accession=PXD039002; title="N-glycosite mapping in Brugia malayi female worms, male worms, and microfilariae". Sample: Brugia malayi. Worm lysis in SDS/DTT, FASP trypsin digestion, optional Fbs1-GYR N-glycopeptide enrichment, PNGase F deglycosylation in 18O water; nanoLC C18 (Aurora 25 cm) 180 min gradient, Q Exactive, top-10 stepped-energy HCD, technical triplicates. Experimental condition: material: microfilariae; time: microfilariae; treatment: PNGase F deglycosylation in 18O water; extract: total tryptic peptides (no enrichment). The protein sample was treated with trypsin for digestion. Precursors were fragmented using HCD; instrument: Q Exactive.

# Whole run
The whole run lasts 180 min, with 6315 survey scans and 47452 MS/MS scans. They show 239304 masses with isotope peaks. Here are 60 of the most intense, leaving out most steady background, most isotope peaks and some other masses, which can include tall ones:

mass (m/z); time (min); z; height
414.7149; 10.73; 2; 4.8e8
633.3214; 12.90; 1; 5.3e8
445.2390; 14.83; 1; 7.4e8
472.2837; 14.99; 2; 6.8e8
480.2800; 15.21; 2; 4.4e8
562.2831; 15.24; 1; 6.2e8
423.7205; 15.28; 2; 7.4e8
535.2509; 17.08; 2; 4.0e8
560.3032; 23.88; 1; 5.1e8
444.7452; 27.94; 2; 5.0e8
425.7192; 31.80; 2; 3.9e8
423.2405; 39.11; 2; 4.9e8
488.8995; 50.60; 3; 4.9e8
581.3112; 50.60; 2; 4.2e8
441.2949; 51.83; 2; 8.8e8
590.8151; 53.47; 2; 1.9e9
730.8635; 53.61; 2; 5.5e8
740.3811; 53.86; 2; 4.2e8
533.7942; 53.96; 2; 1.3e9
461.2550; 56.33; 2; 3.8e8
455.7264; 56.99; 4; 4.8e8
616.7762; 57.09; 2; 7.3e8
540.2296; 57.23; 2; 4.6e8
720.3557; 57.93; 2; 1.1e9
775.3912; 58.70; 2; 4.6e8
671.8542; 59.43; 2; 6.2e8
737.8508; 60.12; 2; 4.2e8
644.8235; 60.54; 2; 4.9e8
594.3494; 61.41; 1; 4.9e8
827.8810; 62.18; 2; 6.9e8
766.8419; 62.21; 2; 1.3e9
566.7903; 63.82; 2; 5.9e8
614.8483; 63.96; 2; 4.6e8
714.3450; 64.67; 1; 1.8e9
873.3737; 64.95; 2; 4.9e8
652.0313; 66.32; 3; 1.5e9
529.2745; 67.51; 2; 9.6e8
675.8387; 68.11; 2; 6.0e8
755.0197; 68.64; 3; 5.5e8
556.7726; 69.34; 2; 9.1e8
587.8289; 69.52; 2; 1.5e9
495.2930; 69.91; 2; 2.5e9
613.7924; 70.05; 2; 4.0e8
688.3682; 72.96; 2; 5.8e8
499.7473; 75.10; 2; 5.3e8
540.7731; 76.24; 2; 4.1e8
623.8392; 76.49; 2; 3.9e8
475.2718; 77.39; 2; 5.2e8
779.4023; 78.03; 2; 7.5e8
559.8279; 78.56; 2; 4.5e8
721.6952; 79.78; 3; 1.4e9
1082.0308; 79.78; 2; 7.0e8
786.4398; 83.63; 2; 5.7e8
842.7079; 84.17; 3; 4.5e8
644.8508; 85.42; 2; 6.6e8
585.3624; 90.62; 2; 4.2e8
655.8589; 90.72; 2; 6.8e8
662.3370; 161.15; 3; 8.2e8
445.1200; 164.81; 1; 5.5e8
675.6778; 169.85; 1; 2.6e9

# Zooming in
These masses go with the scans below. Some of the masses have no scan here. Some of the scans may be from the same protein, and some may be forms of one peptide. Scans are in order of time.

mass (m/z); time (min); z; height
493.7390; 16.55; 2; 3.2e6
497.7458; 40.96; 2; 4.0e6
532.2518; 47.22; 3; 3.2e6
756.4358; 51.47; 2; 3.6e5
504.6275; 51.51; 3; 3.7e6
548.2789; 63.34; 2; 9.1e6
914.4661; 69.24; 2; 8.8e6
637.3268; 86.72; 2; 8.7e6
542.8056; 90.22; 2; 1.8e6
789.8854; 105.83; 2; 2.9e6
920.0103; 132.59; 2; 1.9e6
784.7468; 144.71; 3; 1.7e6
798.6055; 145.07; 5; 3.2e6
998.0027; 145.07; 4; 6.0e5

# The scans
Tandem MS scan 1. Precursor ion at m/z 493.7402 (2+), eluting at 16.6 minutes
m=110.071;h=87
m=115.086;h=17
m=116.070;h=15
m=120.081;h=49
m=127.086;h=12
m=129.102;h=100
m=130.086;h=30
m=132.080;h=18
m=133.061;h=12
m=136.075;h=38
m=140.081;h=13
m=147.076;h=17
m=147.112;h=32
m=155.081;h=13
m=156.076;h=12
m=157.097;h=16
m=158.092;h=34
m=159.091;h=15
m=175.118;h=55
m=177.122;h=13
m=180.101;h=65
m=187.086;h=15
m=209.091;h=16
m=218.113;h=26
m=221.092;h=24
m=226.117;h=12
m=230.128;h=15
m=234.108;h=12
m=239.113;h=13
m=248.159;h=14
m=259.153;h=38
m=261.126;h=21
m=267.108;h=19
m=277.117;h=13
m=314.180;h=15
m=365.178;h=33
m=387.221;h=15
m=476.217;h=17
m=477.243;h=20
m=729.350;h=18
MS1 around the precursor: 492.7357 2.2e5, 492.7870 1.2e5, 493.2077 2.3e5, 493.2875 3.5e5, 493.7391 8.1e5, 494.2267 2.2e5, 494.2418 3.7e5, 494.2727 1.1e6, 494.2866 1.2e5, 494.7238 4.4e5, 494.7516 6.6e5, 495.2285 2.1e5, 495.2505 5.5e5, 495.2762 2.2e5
Top hit: AWHESQTK
Probability: 0.90
Protein: Bm9133 (Bm9133, A0A0J9XLH0)
Ion assignments: 147.112 (y1 +K), 248.159 (y2 +T), 729.350 (y6), 365.178 (y6^2), 129.102 (y1-H2O), 130.086 (y1-NH3), 230.128 (a2), 110.071 (imm H), 159.091 (imm W)

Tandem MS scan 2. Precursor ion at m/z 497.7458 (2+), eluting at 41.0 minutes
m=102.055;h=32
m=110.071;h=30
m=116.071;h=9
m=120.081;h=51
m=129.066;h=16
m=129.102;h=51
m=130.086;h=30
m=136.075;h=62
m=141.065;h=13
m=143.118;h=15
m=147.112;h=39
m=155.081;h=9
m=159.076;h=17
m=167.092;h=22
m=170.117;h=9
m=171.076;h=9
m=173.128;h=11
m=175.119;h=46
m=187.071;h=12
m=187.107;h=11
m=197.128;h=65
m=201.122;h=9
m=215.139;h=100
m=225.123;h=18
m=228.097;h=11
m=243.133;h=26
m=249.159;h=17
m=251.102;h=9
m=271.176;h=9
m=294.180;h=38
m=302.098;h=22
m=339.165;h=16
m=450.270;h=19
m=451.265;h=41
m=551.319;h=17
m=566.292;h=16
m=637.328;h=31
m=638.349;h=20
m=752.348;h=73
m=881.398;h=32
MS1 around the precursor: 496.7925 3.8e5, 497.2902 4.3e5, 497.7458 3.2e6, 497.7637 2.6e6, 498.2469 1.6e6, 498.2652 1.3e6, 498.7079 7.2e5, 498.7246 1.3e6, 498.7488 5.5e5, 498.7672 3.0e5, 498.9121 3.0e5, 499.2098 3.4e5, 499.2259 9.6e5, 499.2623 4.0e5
Top hit: LEDADYIR
Probability: 0.99
Protein: Bm2609 (Bm2609, A0A0I9N8N9)
Ion assignments: 175.119 (y1 +R), 451.265 (y3 +YI), 566.292 (y4 +D), 637.328 (y5 +A), 881.398 (y7 +ED), 243.133 (b2 +LE), 271.176 (y2-NH3), 225.123 (b2-H2O), 215.139 (a2), 159.076 (DA-CO internal), 187.071 (DA internal), 302.098 (DAD internal), 102.055 (imm E), 136.075 (imm Y)

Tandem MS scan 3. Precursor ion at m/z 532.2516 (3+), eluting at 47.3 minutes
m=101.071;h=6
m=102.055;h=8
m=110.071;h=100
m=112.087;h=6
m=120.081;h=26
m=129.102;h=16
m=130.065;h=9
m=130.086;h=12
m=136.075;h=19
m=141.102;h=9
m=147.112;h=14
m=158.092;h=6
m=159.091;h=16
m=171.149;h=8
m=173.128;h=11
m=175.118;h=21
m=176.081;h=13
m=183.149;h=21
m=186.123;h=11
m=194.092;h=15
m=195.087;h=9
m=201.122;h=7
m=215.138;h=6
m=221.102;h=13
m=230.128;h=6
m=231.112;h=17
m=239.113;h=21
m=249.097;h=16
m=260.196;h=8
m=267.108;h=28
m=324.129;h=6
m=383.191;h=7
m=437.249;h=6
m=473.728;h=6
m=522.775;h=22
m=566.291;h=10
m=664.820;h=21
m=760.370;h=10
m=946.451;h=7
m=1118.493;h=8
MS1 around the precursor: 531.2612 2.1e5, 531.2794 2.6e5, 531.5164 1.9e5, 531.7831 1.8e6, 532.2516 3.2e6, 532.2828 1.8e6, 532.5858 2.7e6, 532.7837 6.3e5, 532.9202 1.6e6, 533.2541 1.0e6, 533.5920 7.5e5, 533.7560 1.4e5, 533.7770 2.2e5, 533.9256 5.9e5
Top hit: HEPIGDWGHEYVR
Probability: 0.99
Protein: 26S proteasome non-ATPase regulatory subunit 2 (bma-rpn-1, A0A0J9XN76)
Ion assignments: 175.118 (y1 +R), 437.249 (y3 +YV), 566.291 (y4 +E), 760.370 (y6 +GH), 946.451 (y7 +W), 473.728 (y7^2), 1118.493 (y9 +GD), 664.820 (y11^2 +PI), 267.108 (b2 +HE), 158.092 (y1-NH3), 249.097 (b2-H2O), 239.113 (a2), 195.087 (GH internal), 324.129 (GHE internal), 383.191 (PIGD internal), 102.055 (imm E), 110.071 (imm H), 112.087 (imm R-NH3), 136.075 (imm Y), 159.091 (imm W)

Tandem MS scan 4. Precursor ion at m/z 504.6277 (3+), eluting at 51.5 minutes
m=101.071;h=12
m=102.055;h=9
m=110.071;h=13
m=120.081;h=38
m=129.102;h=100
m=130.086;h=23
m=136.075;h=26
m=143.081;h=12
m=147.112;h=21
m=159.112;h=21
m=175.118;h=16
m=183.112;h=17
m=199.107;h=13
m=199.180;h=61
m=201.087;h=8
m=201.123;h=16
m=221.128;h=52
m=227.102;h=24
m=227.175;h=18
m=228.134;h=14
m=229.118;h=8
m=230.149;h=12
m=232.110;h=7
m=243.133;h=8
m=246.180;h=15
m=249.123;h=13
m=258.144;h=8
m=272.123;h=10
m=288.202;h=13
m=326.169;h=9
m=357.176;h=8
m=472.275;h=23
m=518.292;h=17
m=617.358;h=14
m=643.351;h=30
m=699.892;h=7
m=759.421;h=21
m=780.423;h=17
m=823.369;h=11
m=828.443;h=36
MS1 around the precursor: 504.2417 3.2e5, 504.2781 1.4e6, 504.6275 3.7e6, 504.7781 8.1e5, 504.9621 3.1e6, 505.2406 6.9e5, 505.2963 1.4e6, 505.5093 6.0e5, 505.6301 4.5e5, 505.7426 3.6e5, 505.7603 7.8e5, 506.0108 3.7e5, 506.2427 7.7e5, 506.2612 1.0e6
Top hit: LLLDTKPSATPEVK
Probability: 0.90
Protein: 26S proteasome non-ATPase regulatory subunit 2 (bma-rpn-1, A0A0J9XN76)
Ion assignments: 147.112 (y1 +K), 246.180 (y2 +V), 472.275 (y4 +PE), 828.443 (y8), 643.351 (y12^2), 699.892 (y13^2 +L), 227.175 (b2 +LL), 129.102 (y1-H2O), 130.086 (y1-NH3), 199.180 (a2), 326.169 (PEV internal), 357.176 (PSAT internal), 102.055 (imm E)

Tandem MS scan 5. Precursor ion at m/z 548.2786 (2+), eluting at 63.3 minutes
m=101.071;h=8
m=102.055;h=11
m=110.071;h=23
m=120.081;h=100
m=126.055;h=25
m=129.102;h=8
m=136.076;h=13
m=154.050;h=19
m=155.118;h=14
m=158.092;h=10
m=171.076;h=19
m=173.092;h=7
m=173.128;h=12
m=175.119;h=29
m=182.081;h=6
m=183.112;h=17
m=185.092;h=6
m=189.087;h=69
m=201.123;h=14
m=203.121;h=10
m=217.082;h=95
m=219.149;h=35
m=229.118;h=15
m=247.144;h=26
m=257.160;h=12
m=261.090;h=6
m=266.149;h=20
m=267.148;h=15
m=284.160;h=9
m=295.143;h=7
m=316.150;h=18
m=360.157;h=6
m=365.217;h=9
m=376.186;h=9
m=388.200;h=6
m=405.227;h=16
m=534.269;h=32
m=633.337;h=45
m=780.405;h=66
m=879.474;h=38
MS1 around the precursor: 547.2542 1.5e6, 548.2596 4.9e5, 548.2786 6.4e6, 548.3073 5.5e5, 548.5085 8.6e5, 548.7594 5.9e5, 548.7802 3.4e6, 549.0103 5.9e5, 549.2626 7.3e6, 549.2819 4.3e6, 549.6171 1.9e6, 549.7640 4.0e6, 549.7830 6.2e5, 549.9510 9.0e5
Top hit: SEVFVEMVR
Probability: 0.99
Protein: 26S proteasome non-ATPase regulatory subunit 2 (bma-rpn-1, A0A0J9XN76)
Ion assignments: 175.119 (y1 +R), 405.227 (y3 +MV), 534.269 (y4 +E), 633.337 (y5 +V), 780.405 (y6 +F), 879.474 (y7 +V), 217.082 (b2 +SE), 316.150 (b3 +V), 158.092 (y1-NH3), 257.160 (y2-NH3), 388.200 (y3-NH3), 189.087 (a2), 201.123 (EV-CO internal), 219.149 (VF-CO internal), 229.118 (EV internal), 247.144 (VF internal), 261.090 (EM internal), 360.157 (VEM internal), 376.186 (EVF internal), 102.055 (imm E), 120.081 (imm F)

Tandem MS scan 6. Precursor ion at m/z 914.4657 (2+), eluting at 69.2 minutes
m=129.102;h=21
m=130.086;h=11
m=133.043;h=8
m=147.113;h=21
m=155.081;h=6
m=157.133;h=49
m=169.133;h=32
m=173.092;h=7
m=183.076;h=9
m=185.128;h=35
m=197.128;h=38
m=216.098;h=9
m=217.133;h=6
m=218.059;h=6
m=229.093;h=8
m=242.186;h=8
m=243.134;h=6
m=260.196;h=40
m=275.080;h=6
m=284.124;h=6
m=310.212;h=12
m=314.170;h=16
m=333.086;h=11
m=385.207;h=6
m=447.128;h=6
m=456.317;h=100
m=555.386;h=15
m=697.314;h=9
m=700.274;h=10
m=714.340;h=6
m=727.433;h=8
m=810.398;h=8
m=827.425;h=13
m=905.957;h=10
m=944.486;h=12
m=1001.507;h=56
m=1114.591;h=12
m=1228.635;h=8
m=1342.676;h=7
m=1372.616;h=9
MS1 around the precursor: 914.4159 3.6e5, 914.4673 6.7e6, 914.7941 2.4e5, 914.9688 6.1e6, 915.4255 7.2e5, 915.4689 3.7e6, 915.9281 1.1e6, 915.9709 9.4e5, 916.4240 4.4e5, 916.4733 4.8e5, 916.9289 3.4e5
Top hit: ALEATNNIGGC(cam)GDVPVLK
Probability: 0.99
Protein: Bm9133 (Bm9133, A0A0J9XLH0)
Ion assignments: 147.113 (y1 +K), 260.196 (y2 +L), 456.317 (y4 +PV), 555.386 (y5 +V), 727.433 (y7 +GD), 944.486 (y9 +GC(cam)), 1001.507 (y10 +G), 1114.591 (y11 +I), 1228.635 (y12 +N), 1342.676 (y13 +N), 185.128 (b2 +AL), 314.170 (b3 +E), 385.207 (b4 +A), 714.340 (b7 +TNN), 827.425 (b8 +I), 1372.616 (b14), 129.102 (y1-H2O), 130.086 (y1-NH3), 242.186 (y2-H2O), 697.314 (b7-NH3), 810.398 (b8-NH3), 157.133 (a2), 905.957 (parent-NH3^2), 155.081 (AT-H2O internal), 169.133 (VP-CO internal), 173.092 (AT internal), 197.128 (VP internal), 216.098 (TN internal), 218.059 (GC(cam) internal), 229.093 (NN internal), 243.134 (LE internal), 275.080 (GGC(cam) internal), 310.212 (PVL internal), 333.086 (C(cam)GD internal), 133.043 (imm C(cam))

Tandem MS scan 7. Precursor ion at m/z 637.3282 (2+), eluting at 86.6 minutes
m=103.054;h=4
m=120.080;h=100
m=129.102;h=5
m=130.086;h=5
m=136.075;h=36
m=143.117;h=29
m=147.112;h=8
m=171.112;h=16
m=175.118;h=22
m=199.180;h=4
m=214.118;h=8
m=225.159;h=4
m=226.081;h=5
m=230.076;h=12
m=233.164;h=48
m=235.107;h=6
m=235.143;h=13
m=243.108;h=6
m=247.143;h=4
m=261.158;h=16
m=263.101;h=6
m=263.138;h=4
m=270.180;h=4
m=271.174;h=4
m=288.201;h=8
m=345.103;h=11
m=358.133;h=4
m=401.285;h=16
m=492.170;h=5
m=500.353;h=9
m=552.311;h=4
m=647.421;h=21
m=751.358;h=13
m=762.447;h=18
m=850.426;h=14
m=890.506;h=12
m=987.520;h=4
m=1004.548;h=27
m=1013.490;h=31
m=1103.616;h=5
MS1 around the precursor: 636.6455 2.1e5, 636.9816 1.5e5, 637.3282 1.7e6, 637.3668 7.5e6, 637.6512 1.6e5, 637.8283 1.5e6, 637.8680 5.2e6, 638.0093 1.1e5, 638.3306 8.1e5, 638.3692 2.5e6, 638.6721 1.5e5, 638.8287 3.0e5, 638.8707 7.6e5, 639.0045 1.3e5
Top hit: FLYVNDDFIK
Probability: 0.90
Protein: 26S proteasome non-ATPase regulatory subunit 2 (bma-rpn-1, A0A0J9XN76)
Ion assignments: 147.112 (y1 +K), 751.358 (y6), 850.426 (y7 +V), 1013.490 (y8 +Y), 261.158 (b2 +FL), 129.102 (y1-H2O), 130.086 (y1-NH3), 233.164 (a2), 214.118 (VN internal), 230.076 (ND internal), 235.107 (DF-CO internal), 235.143 (YV-CO internal), 263.101 (DF internal), 263.138 (YV internal), 345.103 (NDD internal), 492.170 (NDDF internal), 120.080 (imm F), 136.075 (imm Y)

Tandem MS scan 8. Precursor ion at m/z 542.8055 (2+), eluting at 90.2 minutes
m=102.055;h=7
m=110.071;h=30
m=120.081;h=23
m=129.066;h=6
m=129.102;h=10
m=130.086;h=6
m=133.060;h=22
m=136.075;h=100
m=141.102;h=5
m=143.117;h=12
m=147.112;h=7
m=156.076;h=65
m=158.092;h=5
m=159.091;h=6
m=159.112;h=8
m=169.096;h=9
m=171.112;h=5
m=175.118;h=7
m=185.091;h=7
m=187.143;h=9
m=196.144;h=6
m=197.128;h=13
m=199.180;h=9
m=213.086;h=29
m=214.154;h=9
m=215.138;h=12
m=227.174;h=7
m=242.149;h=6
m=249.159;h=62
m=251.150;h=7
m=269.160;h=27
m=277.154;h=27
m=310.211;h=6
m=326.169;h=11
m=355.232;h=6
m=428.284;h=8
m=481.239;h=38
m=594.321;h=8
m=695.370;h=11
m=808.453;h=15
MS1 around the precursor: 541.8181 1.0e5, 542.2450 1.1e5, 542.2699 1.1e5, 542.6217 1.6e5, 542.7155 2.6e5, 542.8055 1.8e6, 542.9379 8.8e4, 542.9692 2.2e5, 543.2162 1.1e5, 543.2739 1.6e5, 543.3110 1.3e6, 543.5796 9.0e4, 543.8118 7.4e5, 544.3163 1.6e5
Top hit: LYLTIPDIH
Probability: 0.99
Protein: Bm9133 (Bm9133, A0A0J9XLH0)
Ion assignments: 156.076 (y1 +H), 269.160 (y2 +I), 481.239 (y4 +PD), 594.321 (y5 +I), 695.370 (y6 +T), 808.453 (y7 +L), 277.154 (b2 +LY), 251.150 (y2-H2O), 249.159 (a2), 185.091 (PD-CO internal), 187.143 (LT-CO internal), 197.128 (LT-H2O internal), 213.086 (PD internal), 215.138 (LT internal), 326.169 (IPD internal), 110.071 (imm H), 136.075 (imm Y)

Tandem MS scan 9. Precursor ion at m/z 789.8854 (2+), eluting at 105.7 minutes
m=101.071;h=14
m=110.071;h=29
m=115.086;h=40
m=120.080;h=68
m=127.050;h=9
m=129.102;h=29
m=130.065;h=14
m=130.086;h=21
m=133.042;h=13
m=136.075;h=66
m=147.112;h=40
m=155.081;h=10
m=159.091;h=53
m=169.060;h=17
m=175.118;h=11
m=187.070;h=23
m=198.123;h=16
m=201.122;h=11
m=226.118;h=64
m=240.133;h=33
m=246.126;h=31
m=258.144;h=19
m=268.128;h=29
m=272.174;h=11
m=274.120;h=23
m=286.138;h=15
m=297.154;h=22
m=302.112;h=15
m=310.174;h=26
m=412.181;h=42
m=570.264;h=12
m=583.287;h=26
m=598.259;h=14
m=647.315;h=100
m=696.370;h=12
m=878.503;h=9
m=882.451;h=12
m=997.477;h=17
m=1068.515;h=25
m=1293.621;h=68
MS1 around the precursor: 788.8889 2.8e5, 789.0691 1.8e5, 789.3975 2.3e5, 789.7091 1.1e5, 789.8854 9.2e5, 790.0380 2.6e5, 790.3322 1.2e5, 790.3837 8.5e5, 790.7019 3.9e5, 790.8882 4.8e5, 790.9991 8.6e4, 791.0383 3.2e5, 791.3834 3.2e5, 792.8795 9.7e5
Top hit: (ac)-GSVPQADWIC(cam)LYK
Probability: 0.99
Protein: Bm501 (Bm1_43840, A0A0J9XVU4)
Ion assignments: 147.112 (y1 +K), 310.174 (y2 +Y), 583.287 (y4 +C(cam)L), 696.370 (y5 +I), 882.451 (y6 +W), 997.477 (y7 +D), 1068.515 (y8 +A), 1293.621 (y10 +PQ), 647.315 (y10^2), 187.070 (b2 +(ac)-GS), 286.138 (b3 +V), 129.102 (y1-H2O), 130.086 (y1-NH3), 169.060 (b2-H2O), 268.128 (b3-H2O), 258.144 (a3), 198.123 (PQ-CO internal), 226.118 (PQ internal), 246.126 (IC(cam)-CO internal), 274.120 (IC(cam) internal), 297.154 (PQA internal), 302.112 (DW internal), 412.181 (PQAD internal), 598.259 (PQADW internal), 101.071 (imm Q), 133.042 (imm C(cam)), 136.075 (imm Y), 159.091 (imm W)

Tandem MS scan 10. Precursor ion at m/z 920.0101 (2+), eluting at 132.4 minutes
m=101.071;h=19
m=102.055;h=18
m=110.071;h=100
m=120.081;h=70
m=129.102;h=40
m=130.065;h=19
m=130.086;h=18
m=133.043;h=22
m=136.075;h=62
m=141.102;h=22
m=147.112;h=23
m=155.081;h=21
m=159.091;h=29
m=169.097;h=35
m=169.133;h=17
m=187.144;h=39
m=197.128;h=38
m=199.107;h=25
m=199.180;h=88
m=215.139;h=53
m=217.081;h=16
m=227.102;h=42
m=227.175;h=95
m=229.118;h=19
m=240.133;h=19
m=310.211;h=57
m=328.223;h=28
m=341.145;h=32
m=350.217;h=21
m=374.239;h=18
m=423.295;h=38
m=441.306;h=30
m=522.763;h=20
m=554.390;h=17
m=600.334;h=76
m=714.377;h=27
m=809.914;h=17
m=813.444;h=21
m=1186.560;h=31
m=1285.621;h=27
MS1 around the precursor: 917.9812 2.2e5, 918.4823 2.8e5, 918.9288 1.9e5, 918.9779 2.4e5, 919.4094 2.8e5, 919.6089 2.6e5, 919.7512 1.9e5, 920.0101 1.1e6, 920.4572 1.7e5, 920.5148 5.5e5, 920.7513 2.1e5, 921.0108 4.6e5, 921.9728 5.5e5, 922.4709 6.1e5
Top hit: LLITLVEDEVNPENLK
Probability: 0.85
Alternatives: LLTILVEDEVNPENLK, probability 0.15
These differ by one swap of neighbours.
Protein: 26S proteasome non-ATPase regulatory subunit 2 (bma-rpn-1, A0A0J9XN76)
Ion assignments, taking the likeliest candidate: 147.112 (y1 +K), 374.239 (y3 +NL), 600.334 (y5 +PE), 714.377 (y6 +N), 813.444 (y7 +V), 1186.560 (y10 +EDE), 1285.621 (y11 +V), 227.175 (b2 +LL), 441.306 (b4 +IT), 554.390 (b5 +L), 129.102 (y1-H2O), 130.086 (y1-NH3), 423.295 (b4-H2O), 199.180 (a2), 310.211 (LIT-H2O internal), 328.223 (LIT internal), 341.145 (NPE internal), 102.055 (imm E)

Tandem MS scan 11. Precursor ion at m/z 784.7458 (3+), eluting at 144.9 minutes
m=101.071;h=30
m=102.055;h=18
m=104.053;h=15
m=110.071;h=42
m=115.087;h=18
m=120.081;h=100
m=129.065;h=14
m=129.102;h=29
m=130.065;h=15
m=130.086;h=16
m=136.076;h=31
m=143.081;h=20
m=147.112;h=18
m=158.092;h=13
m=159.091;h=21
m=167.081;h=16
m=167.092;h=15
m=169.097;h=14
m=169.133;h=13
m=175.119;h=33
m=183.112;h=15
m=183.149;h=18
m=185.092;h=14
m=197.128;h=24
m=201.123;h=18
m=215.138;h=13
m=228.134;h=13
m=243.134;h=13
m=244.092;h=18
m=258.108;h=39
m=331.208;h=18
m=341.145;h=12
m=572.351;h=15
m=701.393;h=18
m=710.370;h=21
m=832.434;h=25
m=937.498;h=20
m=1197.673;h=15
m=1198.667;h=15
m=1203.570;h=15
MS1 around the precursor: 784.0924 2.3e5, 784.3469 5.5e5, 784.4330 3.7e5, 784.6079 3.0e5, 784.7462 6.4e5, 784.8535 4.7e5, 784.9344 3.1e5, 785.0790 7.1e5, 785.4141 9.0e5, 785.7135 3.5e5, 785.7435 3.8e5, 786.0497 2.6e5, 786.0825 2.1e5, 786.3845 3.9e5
Top hit: VPSPSELVQIVDQQMELQGVR
Probability: 0.90
Protein: Bm2609 (Bm2609, A0A0I9N8N9)
Ion assignments: 175.119 (y1 +R), 331.208 (y3 +GV), 572.351 (y5 +LQ), 701.393 (y6 +E), 832.434 (y7 +M), 1203.570 (y10 +DQQ), 197.128 (b2 +VP), 710.370 (b7), 937.498 (b9 +VQ), 158.092 (y1-NH3), 169.133 (a2), 101.071 (imm Q), 102.055 (imm E), 104.053 (imm M)

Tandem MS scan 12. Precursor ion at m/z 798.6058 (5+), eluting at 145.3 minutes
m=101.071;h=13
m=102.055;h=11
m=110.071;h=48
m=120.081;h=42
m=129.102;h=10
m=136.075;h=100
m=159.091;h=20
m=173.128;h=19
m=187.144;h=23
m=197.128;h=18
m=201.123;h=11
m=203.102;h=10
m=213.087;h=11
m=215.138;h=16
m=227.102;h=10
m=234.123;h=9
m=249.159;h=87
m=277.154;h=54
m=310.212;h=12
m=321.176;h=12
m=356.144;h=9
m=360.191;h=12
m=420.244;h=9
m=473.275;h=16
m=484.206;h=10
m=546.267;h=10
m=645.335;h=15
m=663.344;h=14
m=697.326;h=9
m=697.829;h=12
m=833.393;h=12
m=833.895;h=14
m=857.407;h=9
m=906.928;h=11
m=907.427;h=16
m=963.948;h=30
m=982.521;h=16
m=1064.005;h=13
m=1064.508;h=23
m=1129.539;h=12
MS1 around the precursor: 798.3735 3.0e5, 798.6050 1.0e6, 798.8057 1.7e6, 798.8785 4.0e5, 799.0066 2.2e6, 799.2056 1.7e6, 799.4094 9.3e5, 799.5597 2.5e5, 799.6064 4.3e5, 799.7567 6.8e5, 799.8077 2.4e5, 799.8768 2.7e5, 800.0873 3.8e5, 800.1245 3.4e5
Top hit: LYLTIPDIHTVPEEQITVNFTENEVHVNAHDVSSK
Probability: 0.90
Protein: Bm9133 (Bm9133, A0A0J9XLH0)
Ion assignments: 321.176 (y3 +SSK), 420.244 (y4 +V), 857.407 (y8), 833.393 (y15^2), 906.928 (y16^2 +F), 963.948 (y17^2 +N), 1064.005 (y19^2 +TV), 277.154 (b2 +LY), 982.521 (b17^2), 129.102 (y1-H2O), 473.275 (b4-H2O), 249.159 (a2), 173.128 (TV-CO internal), 187.144 (LT-CO internal), 197.128 (VP internal), 201.123 (TV internal), 213.087 (PD internal), 215.138 (LT internal), 227.102 (PE internal), 356.144 (PEE internal), 484.206 (PEEQ internal), 663.344 (PDIHTV internal), 101.071 (imm Q), 102.055 (imm E), 110.071 (imm H), 120.081 (imm F), 136.075 (imm Y), 833.895 (y15^2 M+1), 907.427 (y16^2 M+1), 1064.508 (y19^2 M+1)

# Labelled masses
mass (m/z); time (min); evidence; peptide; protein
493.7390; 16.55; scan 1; AWHESQTK; Bm9133 (A0A0J9XLH0)
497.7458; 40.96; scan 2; LEDADYIR; Bm2609 (A0A0I9N8N9)
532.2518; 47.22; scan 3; HEPIGDWGHEYVR; bma-rpn-1
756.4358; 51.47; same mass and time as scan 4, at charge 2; LLLDTKPSATPEVK; bma-rpn-1
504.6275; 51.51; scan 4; LLLDTKPSATPEVK; bma-rpn-1
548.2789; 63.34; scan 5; SEVFVEMVR; bma-rpn-1
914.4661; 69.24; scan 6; ALEATNNIGGC(cam)GDVPVLK; Bm9133 (A0A0J9XLH0)
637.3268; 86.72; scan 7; FLYVNDDFIK; bma-rpn-1
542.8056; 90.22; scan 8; LYLTIPDIH; Bm9133 (A0A0J9XLH0)
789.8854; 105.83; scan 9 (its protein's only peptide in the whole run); (ac)-GSVPQADWIC(cam)LYK; Bm501 (A0A0J9XVU4) (rests on one peptide)
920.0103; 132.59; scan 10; LLITLVEDEVNPENLK; bma-rpn-1
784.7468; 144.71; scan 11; VPSPSELVQIVDQQMELQGVR; Bm2609 (A0A0I9N8N9)
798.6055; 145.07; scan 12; LYLTIPDIHTVPEEQITVNFTENEVHVNAHDVSSK; Bm9133 (A0A0J9XLH0)
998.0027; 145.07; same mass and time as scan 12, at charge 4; LYLTIPDIHTVPEEQITVNFTENEVHVNAHDVSSK; Bm9133 (A0A0J9XLH0)

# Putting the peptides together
- Scans 1, 6, 8 and 12: 4 peptides of Bm9133 (Bm9133, A0A0J9XLH0). These scans cover residues 43-60, 93-127 and 216-223 of its 232 residues.
- Scans 2 and 11: 2 peptides of Bm2609 (Bm2609, A0A0I9N8N9). These scans cover residues 49-56 and 203-223 of its 235 residues.
- Scans 3, 4, 5, 7 and 10: 5 peptides of 26S proteasome non-ATPase regulatory subunit 2 (bma-rpn-1, A0A0J9XN76). These scans cover residues 143-155, 431-440, 511-524, 582-590 and 846-861 of its 939 residues.